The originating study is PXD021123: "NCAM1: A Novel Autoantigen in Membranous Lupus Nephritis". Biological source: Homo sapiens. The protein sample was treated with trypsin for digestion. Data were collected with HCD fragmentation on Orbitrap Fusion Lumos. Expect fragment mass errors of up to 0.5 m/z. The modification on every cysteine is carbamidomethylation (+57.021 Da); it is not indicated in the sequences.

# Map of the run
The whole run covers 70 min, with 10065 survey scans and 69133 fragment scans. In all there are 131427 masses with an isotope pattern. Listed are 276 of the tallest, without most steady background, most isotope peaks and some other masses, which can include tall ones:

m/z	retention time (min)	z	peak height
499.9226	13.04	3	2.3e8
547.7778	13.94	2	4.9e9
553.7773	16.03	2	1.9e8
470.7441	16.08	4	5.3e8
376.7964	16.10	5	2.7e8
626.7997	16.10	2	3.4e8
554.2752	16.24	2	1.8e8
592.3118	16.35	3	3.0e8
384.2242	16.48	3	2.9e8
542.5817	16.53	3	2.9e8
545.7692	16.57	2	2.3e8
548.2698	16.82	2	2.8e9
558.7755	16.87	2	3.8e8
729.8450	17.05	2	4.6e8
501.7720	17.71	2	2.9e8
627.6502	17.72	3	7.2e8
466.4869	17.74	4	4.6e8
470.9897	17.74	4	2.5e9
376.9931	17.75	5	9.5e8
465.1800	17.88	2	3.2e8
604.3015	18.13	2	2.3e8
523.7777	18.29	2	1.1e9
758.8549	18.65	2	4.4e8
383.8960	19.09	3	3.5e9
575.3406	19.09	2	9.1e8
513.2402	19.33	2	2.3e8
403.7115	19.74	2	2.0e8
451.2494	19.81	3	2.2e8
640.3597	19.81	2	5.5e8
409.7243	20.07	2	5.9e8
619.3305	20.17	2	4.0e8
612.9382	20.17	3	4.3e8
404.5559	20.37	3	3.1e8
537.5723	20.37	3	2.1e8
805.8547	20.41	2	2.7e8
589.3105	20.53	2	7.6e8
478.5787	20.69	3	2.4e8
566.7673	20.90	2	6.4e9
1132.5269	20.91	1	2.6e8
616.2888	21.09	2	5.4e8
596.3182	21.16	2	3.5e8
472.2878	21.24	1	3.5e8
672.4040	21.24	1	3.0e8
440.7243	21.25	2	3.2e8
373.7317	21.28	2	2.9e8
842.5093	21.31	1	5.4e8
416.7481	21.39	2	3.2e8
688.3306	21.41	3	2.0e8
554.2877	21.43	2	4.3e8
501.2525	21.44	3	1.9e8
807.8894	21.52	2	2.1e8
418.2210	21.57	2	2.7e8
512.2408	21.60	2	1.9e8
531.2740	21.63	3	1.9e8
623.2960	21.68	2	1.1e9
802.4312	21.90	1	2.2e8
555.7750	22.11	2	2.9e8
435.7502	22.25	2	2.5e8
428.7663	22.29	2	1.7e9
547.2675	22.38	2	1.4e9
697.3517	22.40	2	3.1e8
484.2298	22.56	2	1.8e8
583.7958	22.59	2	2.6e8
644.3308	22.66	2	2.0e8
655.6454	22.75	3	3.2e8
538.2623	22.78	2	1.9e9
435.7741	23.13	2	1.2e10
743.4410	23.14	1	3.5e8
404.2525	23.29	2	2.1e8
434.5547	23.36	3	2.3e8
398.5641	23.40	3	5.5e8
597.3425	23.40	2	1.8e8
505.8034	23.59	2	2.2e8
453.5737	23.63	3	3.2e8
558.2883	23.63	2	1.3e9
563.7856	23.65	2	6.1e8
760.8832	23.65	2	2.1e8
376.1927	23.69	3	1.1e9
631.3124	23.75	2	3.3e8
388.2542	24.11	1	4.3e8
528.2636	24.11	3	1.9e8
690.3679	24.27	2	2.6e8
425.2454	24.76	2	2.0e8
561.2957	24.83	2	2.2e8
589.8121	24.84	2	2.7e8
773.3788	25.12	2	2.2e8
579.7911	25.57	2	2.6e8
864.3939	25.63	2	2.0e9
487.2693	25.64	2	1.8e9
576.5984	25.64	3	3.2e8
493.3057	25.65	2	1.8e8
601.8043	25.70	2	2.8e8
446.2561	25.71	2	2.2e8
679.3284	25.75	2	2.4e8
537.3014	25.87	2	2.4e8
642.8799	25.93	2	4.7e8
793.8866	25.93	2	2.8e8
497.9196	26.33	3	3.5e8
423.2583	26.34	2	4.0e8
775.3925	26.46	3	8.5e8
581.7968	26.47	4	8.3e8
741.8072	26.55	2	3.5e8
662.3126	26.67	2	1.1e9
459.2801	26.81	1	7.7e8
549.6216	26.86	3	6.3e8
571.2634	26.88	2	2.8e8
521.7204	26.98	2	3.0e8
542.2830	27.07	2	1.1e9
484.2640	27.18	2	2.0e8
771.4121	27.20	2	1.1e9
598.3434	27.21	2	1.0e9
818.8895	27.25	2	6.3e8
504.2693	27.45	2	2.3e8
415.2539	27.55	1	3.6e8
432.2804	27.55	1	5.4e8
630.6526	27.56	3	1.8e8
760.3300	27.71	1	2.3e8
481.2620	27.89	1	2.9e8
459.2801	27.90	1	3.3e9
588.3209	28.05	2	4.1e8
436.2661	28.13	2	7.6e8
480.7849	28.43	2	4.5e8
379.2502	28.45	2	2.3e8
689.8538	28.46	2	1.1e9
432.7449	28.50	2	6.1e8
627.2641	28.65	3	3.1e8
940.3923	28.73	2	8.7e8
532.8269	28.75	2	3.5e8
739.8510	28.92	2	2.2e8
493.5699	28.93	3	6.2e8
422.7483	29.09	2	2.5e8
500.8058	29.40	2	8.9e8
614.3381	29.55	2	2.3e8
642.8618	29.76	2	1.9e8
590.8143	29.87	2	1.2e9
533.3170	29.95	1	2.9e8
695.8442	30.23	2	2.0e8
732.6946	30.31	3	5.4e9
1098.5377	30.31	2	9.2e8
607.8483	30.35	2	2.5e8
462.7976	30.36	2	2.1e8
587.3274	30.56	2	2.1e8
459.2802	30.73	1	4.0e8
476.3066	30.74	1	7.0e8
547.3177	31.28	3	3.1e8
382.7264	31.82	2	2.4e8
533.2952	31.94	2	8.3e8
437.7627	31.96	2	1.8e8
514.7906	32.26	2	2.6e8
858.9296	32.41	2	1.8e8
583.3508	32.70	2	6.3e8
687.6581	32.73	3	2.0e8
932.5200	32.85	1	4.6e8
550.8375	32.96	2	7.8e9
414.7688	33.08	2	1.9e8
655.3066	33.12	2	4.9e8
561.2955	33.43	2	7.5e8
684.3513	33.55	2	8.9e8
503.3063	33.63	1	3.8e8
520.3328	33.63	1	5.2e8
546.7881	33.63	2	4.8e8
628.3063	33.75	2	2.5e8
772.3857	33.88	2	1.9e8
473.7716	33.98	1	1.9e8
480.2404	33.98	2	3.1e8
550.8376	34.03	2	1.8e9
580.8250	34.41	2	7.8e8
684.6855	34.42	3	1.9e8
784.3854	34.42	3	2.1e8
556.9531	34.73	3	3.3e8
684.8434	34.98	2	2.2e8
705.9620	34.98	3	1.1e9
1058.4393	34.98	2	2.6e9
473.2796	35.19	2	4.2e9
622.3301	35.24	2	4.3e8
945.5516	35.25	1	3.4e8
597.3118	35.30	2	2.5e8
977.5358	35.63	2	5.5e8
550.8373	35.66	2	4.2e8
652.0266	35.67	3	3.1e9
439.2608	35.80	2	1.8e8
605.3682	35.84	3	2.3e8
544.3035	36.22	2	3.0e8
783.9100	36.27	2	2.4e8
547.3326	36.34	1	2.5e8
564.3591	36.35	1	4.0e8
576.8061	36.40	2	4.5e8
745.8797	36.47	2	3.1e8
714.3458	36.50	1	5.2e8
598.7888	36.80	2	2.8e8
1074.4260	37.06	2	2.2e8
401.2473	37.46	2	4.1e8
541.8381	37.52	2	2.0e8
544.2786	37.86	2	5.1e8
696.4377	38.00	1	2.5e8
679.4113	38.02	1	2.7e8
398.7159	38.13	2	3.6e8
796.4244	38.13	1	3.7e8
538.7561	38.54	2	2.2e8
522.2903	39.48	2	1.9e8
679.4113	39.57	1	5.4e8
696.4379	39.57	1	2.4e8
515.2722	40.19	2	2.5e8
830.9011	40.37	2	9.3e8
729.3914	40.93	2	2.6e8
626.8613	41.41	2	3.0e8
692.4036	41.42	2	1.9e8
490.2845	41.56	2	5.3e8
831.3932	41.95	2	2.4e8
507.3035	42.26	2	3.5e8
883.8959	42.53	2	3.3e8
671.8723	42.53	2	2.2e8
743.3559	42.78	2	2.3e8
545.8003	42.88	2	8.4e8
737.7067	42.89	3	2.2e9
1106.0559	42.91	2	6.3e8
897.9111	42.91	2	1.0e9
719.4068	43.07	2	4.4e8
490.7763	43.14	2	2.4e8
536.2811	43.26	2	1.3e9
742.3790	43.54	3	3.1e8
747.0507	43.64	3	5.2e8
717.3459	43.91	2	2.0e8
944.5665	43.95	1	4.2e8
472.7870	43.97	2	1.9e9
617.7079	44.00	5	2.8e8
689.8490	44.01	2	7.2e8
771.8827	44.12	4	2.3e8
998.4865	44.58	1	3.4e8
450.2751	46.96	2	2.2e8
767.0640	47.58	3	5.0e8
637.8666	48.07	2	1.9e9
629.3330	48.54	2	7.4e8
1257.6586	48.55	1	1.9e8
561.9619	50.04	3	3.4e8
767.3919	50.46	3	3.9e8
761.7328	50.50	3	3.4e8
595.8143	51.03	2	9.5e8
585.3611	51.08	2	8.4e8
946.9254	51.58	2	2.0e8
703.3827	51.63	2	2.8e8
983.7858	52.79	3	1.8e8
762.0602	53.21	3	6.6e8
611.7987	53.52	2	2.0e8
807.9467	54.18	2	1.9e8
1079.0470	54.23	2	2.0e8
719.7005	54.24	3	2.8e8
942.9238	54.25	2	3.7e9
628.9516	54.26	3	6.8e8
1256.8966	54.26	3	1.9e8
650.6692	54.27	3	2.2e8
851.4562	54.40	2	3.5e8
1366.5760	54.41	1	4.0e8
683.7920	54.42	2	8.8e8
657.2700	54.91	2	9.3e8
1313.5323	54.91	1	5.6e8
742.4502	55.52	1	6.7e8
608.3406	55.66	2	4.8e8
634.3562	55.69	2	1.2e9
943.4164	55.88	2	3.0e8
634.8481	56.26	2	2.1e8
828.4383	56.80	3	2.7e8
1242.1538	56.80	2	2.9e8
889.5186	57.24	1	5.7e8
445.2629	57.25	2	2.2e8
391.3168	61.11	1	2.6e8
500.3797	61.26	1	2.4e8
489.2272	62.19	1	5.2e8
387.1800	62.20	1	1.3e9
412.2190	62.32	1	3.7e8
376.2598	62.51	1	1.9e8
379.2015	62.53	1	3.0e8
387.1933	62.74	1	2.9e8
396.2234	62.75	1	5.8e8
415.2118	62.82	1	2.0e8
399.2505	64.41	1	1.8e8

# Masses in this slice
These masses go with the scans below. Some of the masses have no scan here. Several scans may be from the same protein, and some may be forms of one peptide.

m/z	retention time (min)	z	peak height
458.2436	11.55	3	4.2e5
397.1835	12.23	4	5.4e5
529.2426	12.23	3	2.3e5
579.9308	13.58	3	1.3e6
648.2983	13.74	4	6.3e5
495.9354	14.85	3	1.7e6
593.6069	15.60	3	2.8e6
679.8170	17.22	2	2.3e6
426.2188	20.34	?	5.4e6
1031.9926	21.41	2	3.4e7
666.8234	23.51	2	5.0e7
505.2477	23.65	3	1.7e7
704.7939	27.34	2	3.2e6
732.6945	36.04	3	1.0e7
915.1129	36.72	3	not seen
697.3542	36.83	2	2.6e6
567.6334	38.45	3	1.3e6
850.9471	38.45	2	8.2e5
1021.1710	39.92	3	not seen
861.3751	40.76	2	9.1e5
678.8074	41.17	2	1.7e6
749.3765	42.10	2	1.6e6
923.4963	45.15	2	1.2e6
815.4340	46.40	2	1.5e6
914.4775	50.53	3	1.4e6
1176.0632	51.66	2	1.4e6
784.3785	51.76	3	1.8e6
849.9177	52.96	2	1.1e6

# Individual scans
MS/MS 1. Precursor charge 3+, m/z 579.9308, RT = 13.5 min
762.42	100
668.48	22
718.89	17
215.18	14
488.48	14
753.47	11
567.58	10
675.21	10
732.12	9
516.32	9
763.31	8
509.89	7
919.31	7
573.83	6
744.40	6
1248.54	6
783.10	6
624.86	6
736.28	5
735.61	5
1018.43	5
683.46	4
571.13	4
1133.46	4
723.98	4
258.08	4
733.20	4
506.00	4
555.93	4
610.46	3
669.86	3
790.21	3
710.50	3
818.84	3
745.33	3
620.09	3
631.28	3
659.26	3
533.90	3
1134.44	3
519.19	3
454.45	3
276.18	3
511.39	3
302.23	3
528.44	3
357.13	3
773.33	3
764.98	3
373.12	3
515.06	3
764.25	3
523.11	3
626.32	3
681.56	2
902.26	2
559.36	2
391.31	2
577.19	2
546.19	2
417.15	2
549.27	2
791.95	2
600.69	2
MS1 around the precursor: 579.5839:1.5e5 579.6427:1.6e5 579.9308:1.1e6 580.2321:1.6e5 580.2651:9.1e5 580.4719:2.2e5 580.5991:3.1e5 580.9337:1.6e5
Top candidate: TLSTSDDVEDRENEK (99%)
From: Exocyst complex component 4 (EXOC4, Q96A65)
Fragment ions: [(276.18, "y2"), (519.19, "y4"), (675.21, "y5"), (790.21, "y6"), (919.31, "y7"), (1018.43, "y8"), (509.89, "y8(2+)"), (1133.46, "y9"), (567.58, "y9(2+)"), (1248.54, "y10"), (624.86, "y10(2+)"), (668.48, "y11(2+)"), (718.89, "y12(2+)"), (762.42, "y13(2+)"), (818.84, "y14(2+)"), (215.18, "b2"), (302.23, "b3"), (610.46, "b11(2+)"), (732.12, "b13(2+)"), (258.08, "y2-H2O"), (773.33, "y6-NH3"), (753.47, "y13-H2O(2+)"), (1134.44, "y9 13C")]

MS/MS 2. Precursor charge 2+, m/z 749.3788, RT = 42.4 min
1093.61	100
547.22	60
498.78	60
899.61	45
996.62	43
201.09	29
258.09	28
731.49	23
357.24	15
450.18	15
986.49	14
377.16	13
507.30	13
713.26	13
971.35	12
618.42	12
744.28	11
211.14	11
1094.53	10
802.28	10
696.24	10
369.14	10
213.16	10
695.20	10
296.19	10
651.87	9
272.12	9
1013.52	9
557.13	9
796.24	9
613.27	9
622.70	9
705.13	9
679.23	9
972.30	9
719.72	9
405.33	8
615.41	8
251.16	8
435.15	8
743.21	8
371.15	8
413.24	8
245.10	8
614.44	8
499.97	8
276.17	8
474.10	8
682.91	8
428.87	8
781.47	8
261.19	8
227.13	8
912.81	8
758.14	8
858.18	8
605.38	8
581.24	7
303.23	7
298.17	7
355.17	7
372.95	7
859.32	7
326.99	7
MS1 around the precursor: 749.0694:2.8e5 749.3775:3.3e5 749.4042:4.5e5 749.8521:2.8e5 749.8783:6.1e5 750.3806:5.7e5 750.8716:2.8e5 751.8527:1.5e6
Top candidate: AEGFPPPAIEWQR (99%)
From: Papilin (PAPLN, O95428)
Fragment ions: [(303.23, "y2"), (618.42, "y4"), (731.49, "y5"), (802.28, "y6"), (899.61, "y7"), (996.62, "y8"), (498.78, "y8(2+)"), (1093.61, "y9"), (547.22, "y9(2+)"), (201.09, "b2"), (258.09, "b3"), (405.33, "b4"), (696.24, "b7"), (581.24, "b6-H2O"), (377.16, "a4"), (1094.53, "y9 13C")]

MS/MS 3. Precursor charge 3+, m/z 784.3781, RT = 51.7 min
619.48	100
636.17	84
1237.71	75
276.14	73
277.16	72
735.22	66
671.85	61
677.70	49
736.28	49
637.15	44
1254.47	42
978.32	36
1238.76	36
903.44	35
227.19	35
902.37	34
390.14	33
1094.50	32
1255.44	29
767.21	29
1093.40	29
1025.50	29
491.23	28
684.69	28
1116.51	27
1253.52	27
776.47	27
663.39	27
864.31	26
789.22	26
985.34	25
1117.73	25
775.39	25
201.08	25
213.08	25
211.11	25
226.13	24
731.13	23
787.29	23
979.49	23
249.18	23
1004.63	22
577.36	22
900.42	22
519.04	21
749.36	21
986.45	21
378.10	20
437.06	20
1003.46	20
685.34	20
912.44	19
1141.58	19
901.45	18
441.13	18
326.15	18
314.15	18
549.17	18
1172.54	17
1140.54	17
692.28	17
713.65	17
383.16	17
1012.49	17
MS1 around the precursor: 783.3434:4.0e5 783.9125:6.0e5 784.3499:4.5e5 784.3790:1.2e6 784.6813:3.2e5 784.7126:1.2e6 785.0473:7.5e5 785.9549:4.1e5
Top candidate: VVISGFGDPLICDNQ[Deamidated]VSTGDTR (55%); or VVISGFGDPLICDN[Deamidated]QVSTGDTR (30%)
The peaks do not settle the modification site.
From: Agrin (AGRN, O00468)
Fragment ions (first sequence): [(276.14, "y2"), (549.17, "y5"), (636.17, "y6"), (735.22, "y7"), (864.31, "y8"), (978.32, "y9"), (1093.40, "y10"), (1253.52, "y11"), (789.22, "y14(2+)"), (775.39, "b8"), (985.34, "b10"), (902.37, "b17(2+)"), (637.15, "y6 13C"), (979.49, "y9 13C")]

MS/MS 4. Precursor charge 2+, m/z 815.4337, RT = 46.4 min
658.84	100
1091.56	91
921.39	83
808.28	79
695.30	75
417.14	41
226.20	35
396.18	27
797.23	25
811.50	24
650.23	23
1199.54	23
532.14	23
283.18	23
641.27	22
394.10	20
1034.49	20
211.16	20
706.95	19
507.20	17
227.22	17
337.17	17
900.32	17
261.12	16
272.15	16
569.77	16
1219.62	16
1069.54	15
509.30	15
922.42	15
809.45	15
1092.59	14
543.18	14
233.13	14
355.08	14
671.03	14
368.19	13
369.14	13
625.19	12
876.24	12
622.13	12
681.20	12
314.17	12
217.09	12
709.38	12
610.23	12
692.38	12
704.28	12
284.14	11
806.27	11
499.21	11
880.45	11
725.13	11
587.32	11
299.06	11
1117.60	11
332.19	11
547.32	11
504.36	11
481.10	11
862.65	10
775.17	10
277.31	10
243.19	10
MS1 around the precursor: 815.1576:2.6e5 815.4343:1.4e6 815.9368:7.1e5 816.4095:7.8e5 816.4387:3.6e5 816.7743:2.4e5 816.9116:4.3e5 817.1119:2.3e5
Top candidate: ALEPQGLLLYN[Deamidated]GNAR (99%)
From: Agrin (AGRN, O00468)
Fragment ions: [(417.14, "y4"), (532.14, "y5"), (695.30, "y6"), (808.28, "y7"), (921.39, "y8"), (1034.49, "y9"), (1091.56, "y10"), (1219.62, "y11"), (610.23, "y11(2+)"), (658.84, "y12(2+)"), (314.17, "b3"), (709.38, "b7"), (692.38, "b7-NH3"), (806.27, "precursor-H2O(2+)"), (809.45, "y7 13C"), (922.42, "y8 13C"), (1092.59, "y10 13C")]

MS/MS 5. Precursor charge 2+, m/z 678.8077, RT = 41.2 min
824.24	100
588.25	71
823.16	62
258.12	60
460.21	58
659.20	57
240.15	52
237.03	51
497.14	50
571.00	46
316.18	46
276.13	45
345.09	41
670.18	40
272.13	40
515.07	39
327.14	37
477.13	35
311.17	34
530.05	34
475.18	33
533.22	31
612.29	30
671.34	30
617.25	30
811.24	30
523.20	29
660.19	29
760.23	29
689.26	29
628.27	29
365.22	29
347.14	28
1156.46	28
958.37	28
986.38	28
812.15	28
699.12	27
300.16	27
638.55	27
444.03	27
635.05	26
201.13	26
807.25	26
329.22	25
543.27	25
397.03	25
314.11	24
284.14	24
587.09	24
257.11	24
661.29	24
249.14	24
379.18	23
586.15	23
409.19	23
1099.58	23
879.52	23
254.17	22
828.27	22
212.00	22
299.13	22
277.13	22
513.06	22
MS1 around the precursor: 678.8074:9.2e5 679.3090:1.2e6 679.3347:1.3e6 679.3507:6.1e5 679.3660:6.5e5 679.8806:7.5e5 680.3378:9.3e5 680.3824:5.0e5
Top candidate: ADASSTPSFQQAF (35%)
From: Tensin-3 (TNS3, Q68CZ2), if the peptide is right
Fragment ions: [(237.03, "y2"), (365.22, "y3"), (824.24, "y7"), (1099.58, "y10"), (258.12, "b3"), (345.09, "b4"), (533.22, "b6"), (347.14, "y3-H2O"), (475.18, "y4-H2O"), (807.25, "y7-NH3"), (240.15, "b3-H2O"), (327.14, "b4-H2O"), (612.29, "b7-H2O"), (699.12, "b8-H2O"), (670.18, "precursor-H2O(2+)")]

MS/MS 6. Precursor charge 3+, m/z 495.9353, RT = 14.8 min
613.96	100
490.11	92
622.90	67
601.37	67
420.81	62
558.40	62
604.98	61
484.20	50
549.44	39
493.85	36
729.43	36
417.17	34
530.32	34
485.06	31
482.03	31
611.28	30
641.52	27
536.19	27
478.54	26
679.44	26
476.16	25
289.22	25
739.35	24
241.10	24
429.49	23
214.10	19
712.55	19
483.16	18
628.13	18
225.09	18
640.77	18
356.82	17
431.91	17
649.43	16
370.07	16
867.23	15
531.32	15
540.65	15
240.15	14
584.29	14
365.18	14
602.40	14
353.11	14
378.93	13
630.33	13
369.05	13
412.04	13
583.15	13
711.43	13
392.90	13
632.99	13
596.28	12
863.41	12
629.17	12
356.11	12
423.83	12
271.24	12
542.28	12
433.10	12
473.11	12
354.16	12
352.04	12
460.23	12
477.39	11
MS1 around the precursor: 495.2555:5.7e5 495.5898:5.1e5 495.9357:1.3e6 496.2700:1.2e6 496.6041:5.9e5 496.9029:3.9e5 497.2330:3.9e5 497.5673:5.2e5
Top candidate: QLEEEQQALQK[Methyl]K (80%); or QLEEEQQALQKK[Methyl] (10%)
The peaks do not settle the modification site.
From: Tropomyosin beta chain (TPM2, P07951)
Fragment ions (first sequence): [(289.22, "y2"), (417.17, "y3"), (530.32, "y4"), (601.37, "y5"), (729.43, "y6"), (365.18, "y6(2+)"), (429.49, "y7(2+)"), (493.85, "y8(2+)"), (558.40, "y9(2+)"), (622.90, "y10(2+)"), (679.44, "y11(2+)"), (225.09, "b2-NH3"), (353.11, "b3-H2O"), (611.28, "b5-H2O"), (214.10, "a2"), (490.11, "precursor-H2O(3+)"), (531.32, "y4 13C"), (602.40, "y5 13C")]

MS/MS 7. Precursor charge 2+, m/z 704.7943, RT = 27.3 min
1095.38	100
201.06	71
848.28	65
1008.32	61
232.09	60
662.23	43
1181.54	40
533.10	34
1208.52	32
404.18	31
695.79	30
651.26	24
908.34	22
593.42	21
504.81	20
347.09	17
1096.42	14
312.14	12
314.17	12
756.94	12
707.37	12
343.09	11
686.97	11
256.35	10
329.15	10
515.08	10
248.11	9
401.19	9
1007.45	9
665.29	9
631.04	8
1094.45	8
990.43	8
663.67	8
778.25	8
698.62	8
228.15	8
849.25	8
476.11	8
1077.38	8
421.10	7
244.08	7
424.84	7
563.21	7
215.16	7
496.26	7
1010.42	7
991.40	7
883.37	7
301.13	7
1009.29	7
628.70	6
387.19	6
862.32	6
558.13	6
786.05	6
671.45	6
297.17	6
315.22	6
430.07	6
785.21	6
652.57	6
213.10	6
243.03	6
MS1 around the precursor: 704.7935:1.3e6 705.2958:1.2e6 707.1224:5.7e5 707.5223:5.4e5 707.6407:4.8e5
Top candidate: AELSCWEEGN[Deamidated]GR (99%)
From: Gap junction alpha-5 protein (GJA5, P36382)
Fragment ions: [(232.09, "y2"), (347.09, "y3"), (404.18, "y4"), (533.10, "y5"), (662.23, "y6"), (848.28, "y7"), (424.84, "y7(2+)"), (1008.32, "y8"), (504.81, "y8(2+)"), (1095.38, "y9"), (1208.52, "y10"), (201.06, "b2"), (314.17, "b3"), (401.19, "b4"), (215.16, "y2-NH3"), (329.15, "y3-H2O"), (387.19, "y4-NH3"), (990.43, "y8-H2O"), (1077.38, "y9-H2O"), (695.79, "precursor-H2O(2+)"), (849.25, "y7 13C"), (1009.29, "y8 13C"), (1096.42, "y9 13C")]

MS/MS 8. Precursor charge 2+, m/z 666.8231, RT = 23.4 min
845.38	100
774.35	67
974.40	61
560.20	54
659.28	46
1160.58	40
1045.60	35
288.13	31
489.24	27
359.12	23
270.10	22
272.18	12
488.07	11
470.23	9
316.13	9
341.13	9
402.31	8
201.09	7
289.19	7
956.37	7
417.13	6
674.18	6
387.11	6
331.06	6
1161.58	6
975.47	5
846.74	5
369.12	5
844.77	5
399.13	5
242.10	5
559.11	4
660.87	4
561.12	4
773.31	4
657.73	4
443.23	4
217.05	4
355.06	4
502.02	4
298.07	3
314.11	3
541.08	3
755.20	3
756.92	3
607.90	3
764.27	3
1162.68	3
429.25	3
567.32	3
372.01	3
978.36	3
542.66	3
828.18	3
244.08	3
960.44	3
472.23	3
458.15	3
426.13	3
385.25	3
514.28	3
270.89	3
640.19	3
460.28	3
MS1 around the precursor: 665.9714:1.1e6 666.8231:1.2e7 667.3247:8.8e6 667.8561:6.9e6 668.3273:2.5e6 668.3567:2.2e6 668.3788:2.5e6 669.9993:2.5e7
Top candidate: ATDAEADVASLNR (99%)
From: Tropomyosin beta chain (TPM2, P07951) (or a close relative)
Fragment ions: [(402.31, "y3"), (489.24, "y4"), (560.20, "y5"), (659.28, "y6"), (774.35, "y7"), (845.38, "y8"), (974.40, "y9"), (1045.60, "y10"), (1160.58, "y11"), (288.13, "b3"), (359.12, "b4"), (488.07, "b5"), (559.11, "b6"), (674.18, "b7"), (773.31, "b8"), (272.18, "y2-NH3"), (385.25, "y3-NH3"), (472.23, "y4-NH3"), (956.37, "y9-H2O"), (270.10, "b3-H2O"), (341.13, "b4-H2O"), (470.23, "b5-H2O"), (541.08, "b6-H2O"), (755.20, "b8-H2O"), (331.06, "a4"), (460.28, "a5"), (561.12, "y5 13C"), (975.47, "y9 13C"), (1161.58, "y11 13C")]

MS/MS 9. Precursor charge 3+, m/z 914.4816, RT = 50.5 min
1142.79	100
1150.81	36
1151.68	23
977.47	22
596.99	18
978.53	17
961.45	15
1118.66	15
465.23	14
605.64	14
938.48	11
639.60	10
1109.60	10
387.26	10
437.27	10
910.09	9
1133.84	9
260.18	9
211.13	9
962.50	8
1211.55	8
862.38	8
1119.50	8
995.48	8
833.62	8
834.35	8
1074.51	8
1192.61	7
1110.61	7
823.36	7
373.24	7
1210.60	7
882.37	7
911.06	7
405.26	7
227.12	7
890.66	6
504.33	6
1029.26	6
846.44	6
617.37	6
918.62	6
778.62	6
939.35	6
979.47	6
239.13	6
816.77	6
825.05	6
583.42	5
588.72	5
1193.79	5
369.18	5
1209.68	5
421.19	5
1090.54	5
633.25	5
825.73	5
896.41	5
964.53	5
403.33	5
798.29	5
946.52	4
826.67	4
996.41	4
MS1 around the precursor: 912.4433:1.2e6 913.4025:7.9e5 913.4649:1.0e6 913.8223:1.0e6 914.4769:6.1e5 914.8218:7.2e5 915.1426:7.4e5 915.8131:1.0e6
Top candidate: none found

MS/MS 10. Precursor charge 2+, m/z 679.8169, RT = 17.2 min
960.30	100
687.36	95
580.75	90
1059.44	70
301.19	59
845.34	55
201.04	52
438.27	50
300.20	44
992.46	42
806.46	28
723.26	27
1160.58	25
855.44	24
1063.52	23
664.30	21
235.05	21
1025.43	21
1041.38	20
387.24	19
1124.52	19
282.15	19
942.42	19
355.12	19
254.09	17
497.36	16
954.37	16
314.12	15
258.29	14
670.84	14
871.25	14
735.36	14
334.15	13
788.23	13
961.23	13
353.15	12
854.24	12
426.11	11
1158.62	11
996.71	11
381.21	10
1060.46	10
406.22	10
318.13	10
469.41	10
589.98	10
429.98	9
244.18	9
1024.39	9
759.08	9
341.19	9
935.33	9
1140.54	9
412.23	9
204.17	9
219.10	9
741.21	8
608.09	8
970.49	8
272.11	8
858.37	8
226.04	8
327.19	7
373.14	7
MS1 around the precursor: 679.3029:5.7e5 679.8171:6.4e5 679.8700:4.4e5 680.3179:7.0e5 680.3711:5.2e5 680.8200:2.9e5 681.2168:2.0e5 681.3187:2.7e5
Top candidate: EAVVDGTPCEPGK (99%)
From: Papilin (PAPLN, O95428)
Fragment ions: [(204.17, "y2"), (301.19, "y3"), (687.36, "y6"), (788.23, "y7"), (845.34, "y8"), (960.30, "y9"), (1059.44, "y10"), (1158.62, "y11"), (201.04, "b2"), (300.20, "b3"), (412.23, "y4-H2O"), (1140.54, "y11-H2O"), (282.15, "b3-H2O"), (381.21, "b4-H2O"), (272.11, "a3"), (670.84, "precursor-H2O(2+)"), (961.23, "y9 13C"), (1060.46, "y10 13C")]

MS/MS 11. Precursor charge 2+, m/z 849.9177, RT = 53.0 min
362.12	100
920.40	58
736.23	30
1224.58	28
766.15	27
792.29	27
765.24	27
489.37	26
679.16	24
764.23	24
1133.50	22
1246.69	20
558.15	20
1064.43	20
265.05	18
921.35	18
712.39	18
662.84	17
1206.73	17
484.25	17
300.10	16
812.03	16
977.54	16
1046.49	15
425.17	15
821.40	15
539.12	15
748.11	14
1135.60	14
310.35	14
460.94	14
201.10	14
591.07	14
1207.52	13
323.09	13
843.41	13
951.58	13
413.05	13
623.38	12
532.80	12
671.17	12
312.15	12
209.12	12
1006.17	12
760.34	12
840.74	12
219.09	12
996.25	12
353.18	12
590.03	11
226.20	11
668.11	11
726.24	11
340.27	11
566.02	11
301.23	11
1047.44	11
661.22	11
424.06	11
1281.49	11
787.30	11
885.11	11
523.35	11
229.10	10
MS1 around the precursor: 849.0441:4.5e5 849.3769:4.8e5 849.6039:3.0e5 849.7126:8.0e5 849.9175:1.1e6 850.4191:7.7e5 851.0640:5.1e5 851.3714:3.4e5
Top candidate: AHNQDLGLAGSCLPVF (99%)
From: Collagen alpha-4(IV) chain (COL4A4, P53420)
Fragment ions: [(265.05, "y2"), (362.12, "y3"), (1133.50, "y11"), (209.12, "b2"), (323.09, "b3"), (566.02, "b5"), (679.16, "b6"), (736.23, "b7"), (920.40, "b9"), (977.54, "b10"), (1064.43, "b11"), (1224.58, "b12"), (661.22, "b6-H2O"), (1046.49, "b11-H2O"), (840.74, "precursor-H2O(2+)"), (921.35, "b9 13C")]

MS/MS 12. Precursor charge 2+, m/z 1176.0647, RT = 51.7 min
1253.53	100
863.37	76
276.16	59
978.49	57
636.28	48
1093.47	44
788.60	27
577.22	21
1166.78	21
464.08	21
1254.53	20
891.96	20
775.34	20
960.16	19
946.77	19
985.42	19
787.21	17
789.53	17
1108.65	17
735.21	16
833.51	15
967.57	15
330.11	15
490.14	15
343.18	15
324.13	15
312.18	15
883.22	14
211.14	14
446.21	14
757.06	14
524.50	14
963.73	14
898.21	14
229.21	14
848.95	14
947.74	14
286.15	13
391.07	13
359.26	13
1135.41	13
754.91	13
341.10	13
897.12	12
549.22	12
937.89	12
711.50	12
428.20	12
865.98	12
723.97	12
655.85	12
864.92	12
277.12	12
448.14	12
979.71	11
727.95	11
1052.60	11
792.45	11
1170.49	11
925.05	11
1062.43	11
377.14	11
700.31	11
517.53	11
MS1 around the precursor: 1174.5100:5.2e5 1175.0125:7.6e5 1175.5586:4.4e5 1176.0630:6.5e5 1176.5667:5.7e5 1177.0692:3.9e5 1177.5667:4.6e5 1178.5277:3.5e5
Top candidate: VVISGFGDPLICDN[Deamidated]QVSTGDTR (95%)
From: Agrin (AGRN, O00468)
Fragment ions: [(276.16, "y2"), (391.07, "y3"), (448.14, "y4"), (549.22, "y5"), (636.28, "y6"), (735.21, "y7"), (863.37, "y8"), (978.49, "y9"), (1093.47, "y10"), (1253.53, "y11"), (312.18, "b3"), (775.34, "b8"), (985.42, "b10"), (967.57, "b10-H2O"), (428.20, "a5"), (1254.53, "y11 13C")]

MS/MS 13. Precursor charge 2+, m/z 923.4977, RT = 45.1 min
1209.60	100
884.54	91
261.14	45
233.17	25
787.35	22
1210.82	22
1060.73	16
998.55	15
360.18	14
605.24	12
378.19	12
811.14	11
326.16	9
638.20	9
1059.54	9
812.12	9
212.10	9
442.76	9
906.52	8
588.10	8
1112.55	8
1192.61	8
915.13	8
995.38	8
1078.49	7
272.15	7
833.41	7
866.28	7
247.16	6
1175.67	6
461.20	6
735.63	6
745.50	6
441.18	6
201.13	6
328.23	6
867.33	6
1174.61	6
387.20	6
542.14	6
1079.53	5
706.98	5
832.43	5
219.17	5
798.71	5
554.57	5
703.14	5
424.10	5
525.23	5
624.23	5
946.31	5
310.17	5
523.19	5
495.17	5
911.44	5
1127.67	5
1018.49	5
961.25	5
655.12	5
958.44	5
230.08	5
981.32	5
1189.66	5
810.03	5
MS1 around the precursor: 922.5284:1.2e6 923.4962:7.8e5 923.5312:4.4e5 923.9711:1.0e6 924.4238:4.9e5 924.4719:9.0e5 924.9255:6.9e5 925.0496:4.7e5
Top candidate: unknown

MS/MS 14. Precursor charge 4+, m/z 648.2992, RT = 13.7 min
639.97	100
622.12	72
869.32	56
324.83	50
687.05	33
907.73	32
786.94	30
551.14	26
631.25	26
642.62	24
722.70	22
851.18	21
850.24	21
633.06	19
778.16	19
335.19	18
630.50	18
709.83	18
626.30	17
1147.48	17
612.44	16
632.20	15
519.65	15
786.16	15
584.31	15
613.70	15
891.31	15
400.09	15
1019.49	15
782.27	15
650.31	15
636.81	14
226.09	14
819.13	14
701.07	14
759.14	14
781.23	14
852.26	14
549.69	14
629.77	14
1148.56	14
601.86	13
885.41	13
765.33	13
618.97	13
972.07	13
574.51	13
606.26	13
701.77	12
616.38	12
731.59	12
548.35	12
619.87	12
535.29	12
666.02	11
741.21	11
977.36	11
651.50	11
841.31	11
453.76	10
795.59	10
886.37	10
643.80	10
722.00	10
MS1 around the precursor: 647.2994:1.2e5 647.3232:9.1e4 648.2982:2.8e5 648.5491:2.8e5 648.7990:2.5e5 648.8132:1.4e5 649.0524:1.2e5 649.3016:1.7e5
Top candidate: AVASTVHNTHQPQAQ[Deamidated]QNEPSECR (25%); or AVASTVHN[Deamidated]THQPQAQQNEPSECR (25%); or AVASTVHNTHQPQ[Deamidated]AQQNEPSECR (15%); or AVASTVHNTHQ[Deamidated]PQAQQNEPSECR (15%)
The peaks do not settle the modification site.
From: Papilin (PAPLN, O95428), if the peptide is right
Fragment ions (first sequence): [(335.19, "y2"), (551.14, "y4"), (324.83, "y5(2+)"), (891.31, "y7"), (1019.49, "y8"), (722.70, "y12(2+)"), (786.94, "y13(2+)"), (622.12, "b12(2+)"), (722.00, "b14(2+)"), (907.73, "b17(2+)"), (972.07, "b18(2+)"), (631.25, "y5-NH3")]

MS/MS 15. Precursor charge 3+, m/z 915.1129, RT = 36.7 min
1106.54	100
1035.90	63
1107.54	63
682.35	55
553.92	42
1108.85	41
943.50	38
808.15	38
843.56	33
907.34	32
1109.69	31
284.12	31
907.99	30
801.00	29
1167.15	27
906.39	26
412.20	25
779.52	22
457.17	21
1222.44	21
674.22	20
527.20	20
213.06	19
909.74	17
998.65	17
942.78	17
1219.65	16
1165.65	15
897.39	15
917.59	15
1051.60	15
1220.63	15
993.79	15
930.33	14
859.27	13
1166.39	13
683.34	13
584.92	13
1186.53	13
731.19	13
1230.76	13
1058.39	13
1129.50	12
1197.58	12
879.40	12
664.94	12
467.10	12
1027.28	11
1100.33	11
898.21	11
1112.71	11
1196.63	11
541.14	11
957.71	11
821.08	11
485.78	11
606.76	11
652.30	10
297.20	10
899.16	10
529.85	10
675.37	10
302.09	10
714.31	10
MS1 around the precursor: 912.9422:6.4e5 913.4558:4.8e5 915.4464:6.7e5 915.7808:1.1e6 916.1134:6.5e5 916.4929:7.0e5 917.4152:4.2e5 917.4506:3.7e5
Top candidate: DPAQDFGQAGAAGPLGAIP[Oxidation]SSHPQPANR (90%)
From: Papilin (PAPLN, O95428)
Fragment ions: [(457.17, "y4"), (682.35, "y6"), (906.39, "y8"), (1106.54, "y10"), (553.92, "y10(2+)"), (1219.65, "y11"), (779.52, "y15(2+)"), (808.15, "y16(2+)"), (843.56, "y17(2+)"), (879.40, "y18(2+)"), (907.34, "y19(2+)"), (1035.90, "y22(2+)"), (1108.85, "y23(2+)"), (1230.76, "y25(2+)"), (213.06, "b2"), (284.12, "b3"), (412.20, "b4"), (527.20, "b5"), (674.22, "b6"), (859.27, "b8"), (930.33, "b9"), (1058.39, "b11"), (1129.50, "b12"), (1186.53, "b13"), (731.19, "b7 or y14(2+)"), (675.37, "b6 13C"), (683.34, "y6 13C"), (1107.54, "y10 13C"), (1220.63, "y11 13C")]

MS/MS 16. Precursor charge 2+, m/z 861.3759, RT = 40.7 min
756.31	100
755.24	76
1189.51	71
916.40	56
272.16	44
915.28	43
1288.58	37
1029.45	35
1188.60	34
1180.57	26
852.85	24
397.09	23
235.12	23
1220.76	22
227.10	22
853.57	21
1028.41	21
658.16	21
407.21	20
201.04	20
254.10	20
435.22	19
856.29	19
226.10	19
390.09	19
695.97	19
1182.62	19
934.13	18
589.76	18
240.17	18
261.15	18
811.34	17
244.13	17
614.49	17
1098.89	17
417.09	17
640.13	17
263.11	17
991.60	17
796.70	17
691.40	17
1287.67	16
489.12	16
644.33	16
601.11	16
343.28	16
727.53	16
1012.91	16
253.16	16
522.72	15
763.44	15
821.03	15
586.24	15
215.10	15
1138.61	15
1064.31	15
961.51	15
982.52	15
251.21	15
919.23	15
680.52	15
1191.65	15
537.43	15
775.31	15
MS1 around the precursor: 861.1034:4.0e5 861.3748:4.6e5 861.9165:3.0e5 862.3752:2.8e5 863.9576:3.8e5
Top candidate: EAAYVCLCPGGFSGPH (99%)
From: Agrin (AGRN, O00468)
Fragment ions: [(253.16, "y2"), (397.09, "y4"), (601.11, "y6"), (658.16, "y7"), (755.24, "y8"), (915.28, "y9"), (1028.41, "y10"), (1188.60, "y11"), (1287.67, "y12"), (644.33, "y12(2+)"), (201.04, "b2"), (272.16, "b3"), (435.22, "b4"), (1064.31, "b9"), (235.12, "y2-H2O"), (254.10, "b3-H2O"), (417.09, "b4-H2O"), (244.13, "a3"), (407.21, "a4")]

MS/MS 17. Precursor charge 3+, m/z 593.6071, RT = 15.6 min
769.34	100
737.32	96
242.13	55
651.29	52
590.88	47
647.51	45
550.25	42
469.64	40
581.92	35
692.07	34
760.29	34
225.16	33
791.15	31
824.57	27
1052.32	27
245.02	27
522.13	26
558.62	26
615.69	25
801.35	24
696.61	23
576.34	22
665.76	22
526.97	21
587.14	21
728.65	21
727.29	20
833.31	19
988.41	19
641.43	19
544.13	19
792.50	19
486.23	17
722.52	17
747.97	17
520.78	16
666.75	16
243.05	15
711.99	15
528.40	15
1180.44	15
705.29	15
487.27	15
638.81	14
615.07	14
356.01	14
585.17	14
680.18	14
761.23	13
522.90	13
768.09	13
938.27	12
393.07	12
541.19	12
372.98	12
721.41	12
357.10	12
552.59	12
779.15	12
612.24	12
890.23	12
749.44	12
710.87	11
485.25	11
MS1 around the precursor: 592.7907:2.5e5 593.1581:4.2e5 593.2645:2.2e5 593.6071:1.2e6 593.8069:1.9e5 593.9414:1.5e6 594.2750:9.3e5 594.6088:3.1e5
Top candidate: unidentified

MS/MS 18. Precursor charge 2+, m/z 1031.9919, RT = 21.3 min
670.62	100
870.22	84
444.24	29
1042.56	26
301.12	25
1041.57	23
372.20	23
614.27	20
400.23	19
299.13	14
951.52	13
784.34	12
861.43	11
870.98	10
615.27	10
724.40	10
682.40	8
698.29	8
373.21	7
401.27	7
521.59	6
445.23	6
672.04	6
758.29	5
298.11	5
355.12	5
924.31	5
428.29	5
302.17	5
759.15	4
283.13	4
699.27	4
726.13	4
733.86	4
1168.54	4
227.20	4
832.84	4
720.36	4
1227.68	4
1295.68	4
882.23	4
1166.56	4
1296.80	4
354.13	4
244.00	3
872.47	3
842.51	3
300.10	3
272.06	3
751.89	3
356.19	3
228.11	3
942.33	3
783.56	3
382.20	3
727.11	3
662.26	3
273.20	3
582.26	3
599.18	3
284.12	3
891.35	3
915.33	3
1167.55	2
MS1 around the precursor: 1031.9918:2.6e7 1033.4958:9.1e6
Top candidate: no peptide assigned

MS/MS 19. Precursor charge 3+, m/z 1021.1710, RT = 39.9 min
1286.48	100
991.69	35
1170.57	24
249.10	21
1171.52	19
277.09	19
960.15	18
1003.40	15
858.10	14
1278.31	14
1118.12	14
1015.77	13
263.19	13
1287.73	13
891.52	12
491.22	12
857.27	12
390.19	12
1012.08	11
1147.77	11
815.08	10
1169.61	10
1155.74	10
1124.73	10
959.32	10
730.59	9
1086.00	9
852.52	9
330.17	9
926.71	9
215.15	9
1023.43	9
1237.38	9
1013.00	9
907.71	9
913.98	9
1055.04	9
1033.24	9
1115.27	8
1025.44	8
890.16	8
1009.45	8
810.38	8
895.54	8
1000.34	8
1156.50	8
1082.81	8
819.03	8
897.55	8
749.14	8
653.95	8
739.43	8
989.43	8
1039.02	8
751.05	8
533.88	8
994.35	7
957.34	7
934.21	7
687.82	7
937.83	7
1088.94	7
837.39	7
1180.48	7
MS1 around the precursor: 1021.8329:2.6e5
Top candidate: YILTPGGLAEQPGQAEHQPESPLN[Deamidated]ETQR (25%); or YILTPGGLAEQPGQAEHQPESPLNETQ[Deamidated]R (20%); or YILTPGGLAEQPGQAEHQ[Deamidated]PESPLNETQR (20%); or YILTPGGLAEQPGQAEHQPESPLNETQR with an M+1 precursor (10%)
From: Tyrosine-protein kinase receptor TYRO3 (TYRO3, Q06418), if the peptide is right
Fragment ions (first sequence): [(1171.52, "y10"), (819.03, "y14(2+)"), (960.15, "y17(2+)"), (1088.94, "y19(2+)"), (1180.48, "y21(2+)"), (1237.38, "y23(2+)"), (1286.48, "y24(2+)"), (891.52, "y25(3+)"), (277.09, "b2"), (390.19, "b3"), (491.22, "b4"), (994.35, "b19(2+)"), (249.10, "a2")]

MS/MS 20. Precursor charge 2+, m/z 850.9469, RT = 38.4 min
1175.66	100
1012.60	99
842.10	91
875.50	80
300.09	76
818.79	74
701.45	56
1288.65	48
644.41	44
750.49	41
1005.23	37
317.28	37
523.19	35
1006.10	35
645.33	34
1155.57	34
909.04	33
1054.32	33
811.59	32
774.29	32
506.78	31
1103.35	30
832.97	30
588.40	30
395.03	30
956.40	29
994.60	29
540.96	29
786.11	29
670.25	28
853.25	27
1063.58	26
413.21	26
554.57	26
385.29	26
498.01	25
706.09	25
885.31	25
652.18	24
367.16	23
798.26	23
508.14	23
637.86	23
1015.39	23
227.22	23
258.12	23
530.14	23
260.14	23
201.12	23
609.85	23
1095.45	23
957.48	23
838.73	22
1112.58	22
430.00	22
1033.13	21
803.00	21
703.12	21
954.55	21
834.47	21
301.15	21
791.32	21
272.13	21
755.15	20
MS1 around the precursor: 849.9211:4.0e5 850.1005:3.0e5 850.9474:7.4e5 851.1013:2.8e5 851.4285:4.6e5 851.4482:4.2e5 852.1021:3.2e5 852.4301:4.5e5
Top candidate: EGLLLYHTEN[Deamidated]NVGLK (90%); or EGLLLYHTENN[Deamidated]VGLK (5%)
The peaks do not settle the modification site.
From: Tetraspanin-9 (TSPAN9, O75954)
Fragment ions (first sequence): [(260.14, "y2"), (317.28, "y3"), (530.14, "y5"), (774.29, "y7"), (875.50, "y8"), (1012.60, "y9"), (506.78, "y9(2+)"), (1175.66, "y10"), (588.40, "y10(2+)"), (1288.65, "y11"), (701.45, "y12(2+)"), (300.09, "b3"), (413.21, "b4"), (994.60, "y9-H2O"), (508.14, "b5-H2O"), (272.13, "a3"), (385.29, "a4"), (842.10, "precursor-H2O(2+)")]

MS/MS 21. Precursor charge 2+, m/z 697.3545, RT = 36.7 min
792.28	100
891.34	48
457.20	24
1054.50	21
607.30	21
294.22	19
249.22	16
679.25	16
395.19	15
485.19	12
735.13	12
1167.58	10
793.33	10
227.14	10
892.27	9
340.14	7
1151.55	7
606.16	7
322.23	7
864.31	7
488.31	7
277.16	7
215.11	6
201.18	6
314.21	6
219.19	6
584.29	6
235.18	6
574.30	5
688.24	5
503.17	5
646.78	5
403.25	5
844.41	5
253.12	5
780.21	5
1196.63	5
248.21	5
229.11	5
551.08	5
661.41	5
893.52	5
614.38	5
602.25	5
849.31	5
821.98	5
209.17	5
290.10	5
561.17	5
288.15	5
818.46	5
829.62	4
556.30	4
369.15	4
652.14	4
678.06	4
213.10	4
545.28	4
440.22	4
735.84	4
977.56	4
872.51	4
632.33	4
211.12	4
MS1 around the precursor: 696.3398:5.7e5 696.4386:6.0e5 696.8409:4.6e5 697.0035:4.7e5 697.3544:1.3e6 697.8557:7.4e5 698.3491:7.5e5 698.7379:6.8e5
Top candidate: no peptide assigned

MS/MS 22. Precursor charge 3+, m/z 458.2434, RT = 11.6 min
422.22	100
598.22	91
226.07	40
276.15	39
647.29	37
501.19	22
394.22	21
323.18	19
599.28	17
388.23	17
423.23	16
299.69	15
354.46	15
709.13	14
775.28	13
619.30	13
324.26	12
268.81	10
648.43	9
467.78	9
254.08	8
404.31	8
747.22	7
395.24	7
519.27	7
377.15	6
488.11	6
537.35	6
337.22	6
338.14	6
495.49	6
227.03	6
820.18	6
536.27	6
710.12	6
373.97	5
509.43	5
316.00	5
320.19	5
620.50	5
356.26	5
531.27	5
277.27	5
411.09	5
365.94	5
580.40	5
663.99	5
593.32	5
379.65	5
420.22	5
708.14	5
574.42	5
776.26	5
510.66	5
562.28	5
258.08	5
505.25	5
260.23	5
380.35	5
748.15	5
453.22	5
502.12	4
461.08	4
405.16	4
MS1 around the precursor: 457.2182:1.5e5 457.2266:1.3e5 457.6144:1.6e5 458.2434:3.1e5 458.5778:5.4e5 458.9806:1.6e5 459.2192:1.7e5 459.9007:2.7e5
Top candidate: RPPAPQQPPKPC (99%)
From: Agrin (AGRN, O00468)
Fragment ions: [(276.15, "y2"), (501.19, "y4"), (598.22, "y5"), (299.69, "y5(2+)"), (254.08, "b2"), (422.22, "b4"), (519.27, "b5"), (647.29, "b6"), (775.28, "b7"), (388.23, "b7(2+)"), (258.08, "y2-H2O"), (226.07, "a2"), (323.18, "a3"), (394.22, "a4"), (423.23, "b4 13C"), (502.12, "y4 13C"), (599.28, "y5 13C"), (648.43, "b6 13C"), (776.26, "b7 13C")]

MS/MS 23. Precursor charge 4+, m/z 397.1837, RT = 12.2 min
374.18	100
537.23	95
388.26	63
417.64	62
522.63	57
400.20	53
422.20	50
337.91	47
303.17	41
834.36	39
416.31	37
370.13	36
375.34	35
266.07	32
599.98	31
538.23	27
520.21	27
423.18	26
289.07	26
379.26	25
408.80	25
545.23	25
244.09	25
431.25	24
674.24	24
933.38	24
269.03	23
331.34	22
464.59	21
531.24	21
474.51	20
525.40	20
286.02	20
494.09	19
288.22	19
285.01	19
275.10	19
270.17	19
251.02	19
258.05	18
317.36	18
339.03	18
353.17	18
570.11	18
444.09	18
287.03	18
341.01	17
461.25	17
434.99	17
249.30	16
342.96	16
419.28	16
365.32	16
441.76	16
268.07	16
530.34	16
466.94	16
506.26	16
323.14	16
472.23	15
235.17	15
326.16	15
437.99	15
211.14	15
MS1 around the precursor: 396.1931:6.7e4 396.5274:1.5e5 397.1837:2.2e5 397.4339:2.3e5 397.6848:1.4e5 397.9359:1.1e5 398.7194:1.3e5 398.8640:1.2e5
Top candidate: CNIHQVCHYAQR (99%)
From: Collagen alpha-4(IV) chain (COL4A4, P53420)
Fragment ions: [(303.17, "y2"), (374.18, "y3"), (537.23, "y4"), (674.24, "y5"), (337.91, "y5(2+)"), (834.36, "y6"), (417.64, "y6(2+)"), (933.38, "y7"), (531.24, "y8(2+)"), (599.98, "y9(2+)"), (400.20, "y9(3+)"), (275.10, "b2"), (388.26, "b3"), (525.40, "b8(2+)"), (520.21, "y4-NH3"), (258.05, "b2-NH3"), (370.13, "b3-H2O"), (375.34, "y3 13C"), (538.23, "y4 13C")]

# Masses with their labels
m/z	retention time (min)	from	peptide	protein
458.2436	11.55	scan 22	RPPAPQQPPKPC	AGRN
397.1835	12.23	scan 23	CNIHQVCHYAQR	COL4A4
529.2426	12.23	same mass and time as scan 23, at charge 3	CNIHQVCHYAQR	COL4A4
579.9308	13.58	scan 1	TLSTSDDVEDRENEK	EXOC4
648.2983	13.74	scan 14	AVASTVHNTHQPQAQ[Deamidated]QNEPSECR (only a guess)	PAPLN, if the peptide is right
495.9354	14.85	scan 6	QLEEEQQALQK[Methyl]K (site uncertain)	TPM2
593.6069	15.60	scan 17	unassigned	-
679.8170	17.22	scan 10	EAVVDGTPCEPGK	PAPLN
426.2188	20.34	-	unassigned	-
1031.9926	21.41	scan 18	unassigned	-
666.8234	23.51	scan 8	ATDAEADVASLNR	TPM2 (or a close relative)
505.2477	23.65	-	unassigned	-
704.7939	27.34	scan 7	AELSCWEEGN[Deamidated]GR	GJA5
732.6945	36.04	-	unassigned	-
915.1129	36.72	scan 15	DPAQDFGQAGAAGPLGAIP[Oxidation]SSHPQPANR	PAPLN
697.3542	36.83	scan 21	unassigned	-
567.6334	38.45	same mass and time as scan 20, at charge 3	EGLLLYHTEN[Deamidated]NVGLK (site uncertain)	TSPAN9
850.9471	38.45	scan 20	EGLLLYHTEN[Deamidated]NVGLK (site uncertain)	TSPAN9
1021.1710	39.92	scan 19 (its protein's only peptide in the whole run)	YILTPGGLAEQPGQAEHQPESPLN[Deamidated]ETQR (only a guess)	TYRO3, if the peptide is right (rests on one peptide)
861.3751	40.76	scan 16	EAAYVCLCPGGFSGPH	AGRN
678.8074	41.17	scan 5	ADASSTPSFQQAF (only a guess)	TNS3, if the peptide is right
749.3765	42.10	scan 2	AEGFPPPAIEWQR	PAPLN
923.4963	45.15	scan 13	unassigned	-
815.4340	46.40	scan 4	ALEPQGLLLYN[Deamidated]GNAR	AGRN
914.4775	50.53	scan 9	unassigned	-
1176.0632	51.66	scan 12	VVISGFGDPLICDN[Deamidated]QVSTGDTR	AGRN
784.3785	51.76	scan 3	VVISGFGDPLICDNQ[Deamidated]VSTGDTR (site uncertain)	AGRN
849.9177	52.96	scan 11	AHNQDLGLAGSCLPVF	COL4A4

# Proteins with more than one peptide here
- Scans 2, 10 and 15: 3 peptides of Papilin (PAPLN, O95428). These scans cover residues 133-145, 1015-1042 and 1067-1079 of its 1278 residues. Scan 14 may belong here too.
- Scans 3, 4, 12, 16 and 22: 4 peptides of Agrin (AGRN, O00468). These scans cover residues 92-113, 1322-1333, 1402-1416 and 1840-1855 of its 2068 residues.
- Scans 6 and 8: 2 peptides of Tropomyosin beta chain (TPM2, P07951). These scans cover residues 38-49 and 78-90 of its 284 residues. 1 of the peptides could also come from a close relative.
- Scans 11 and 23: 2 peptides of Collagen alpha-4(IV) chain (COL4A4, P53420). These scans cover residues 1502-1517 and 1525-1536 of its 1690 residues.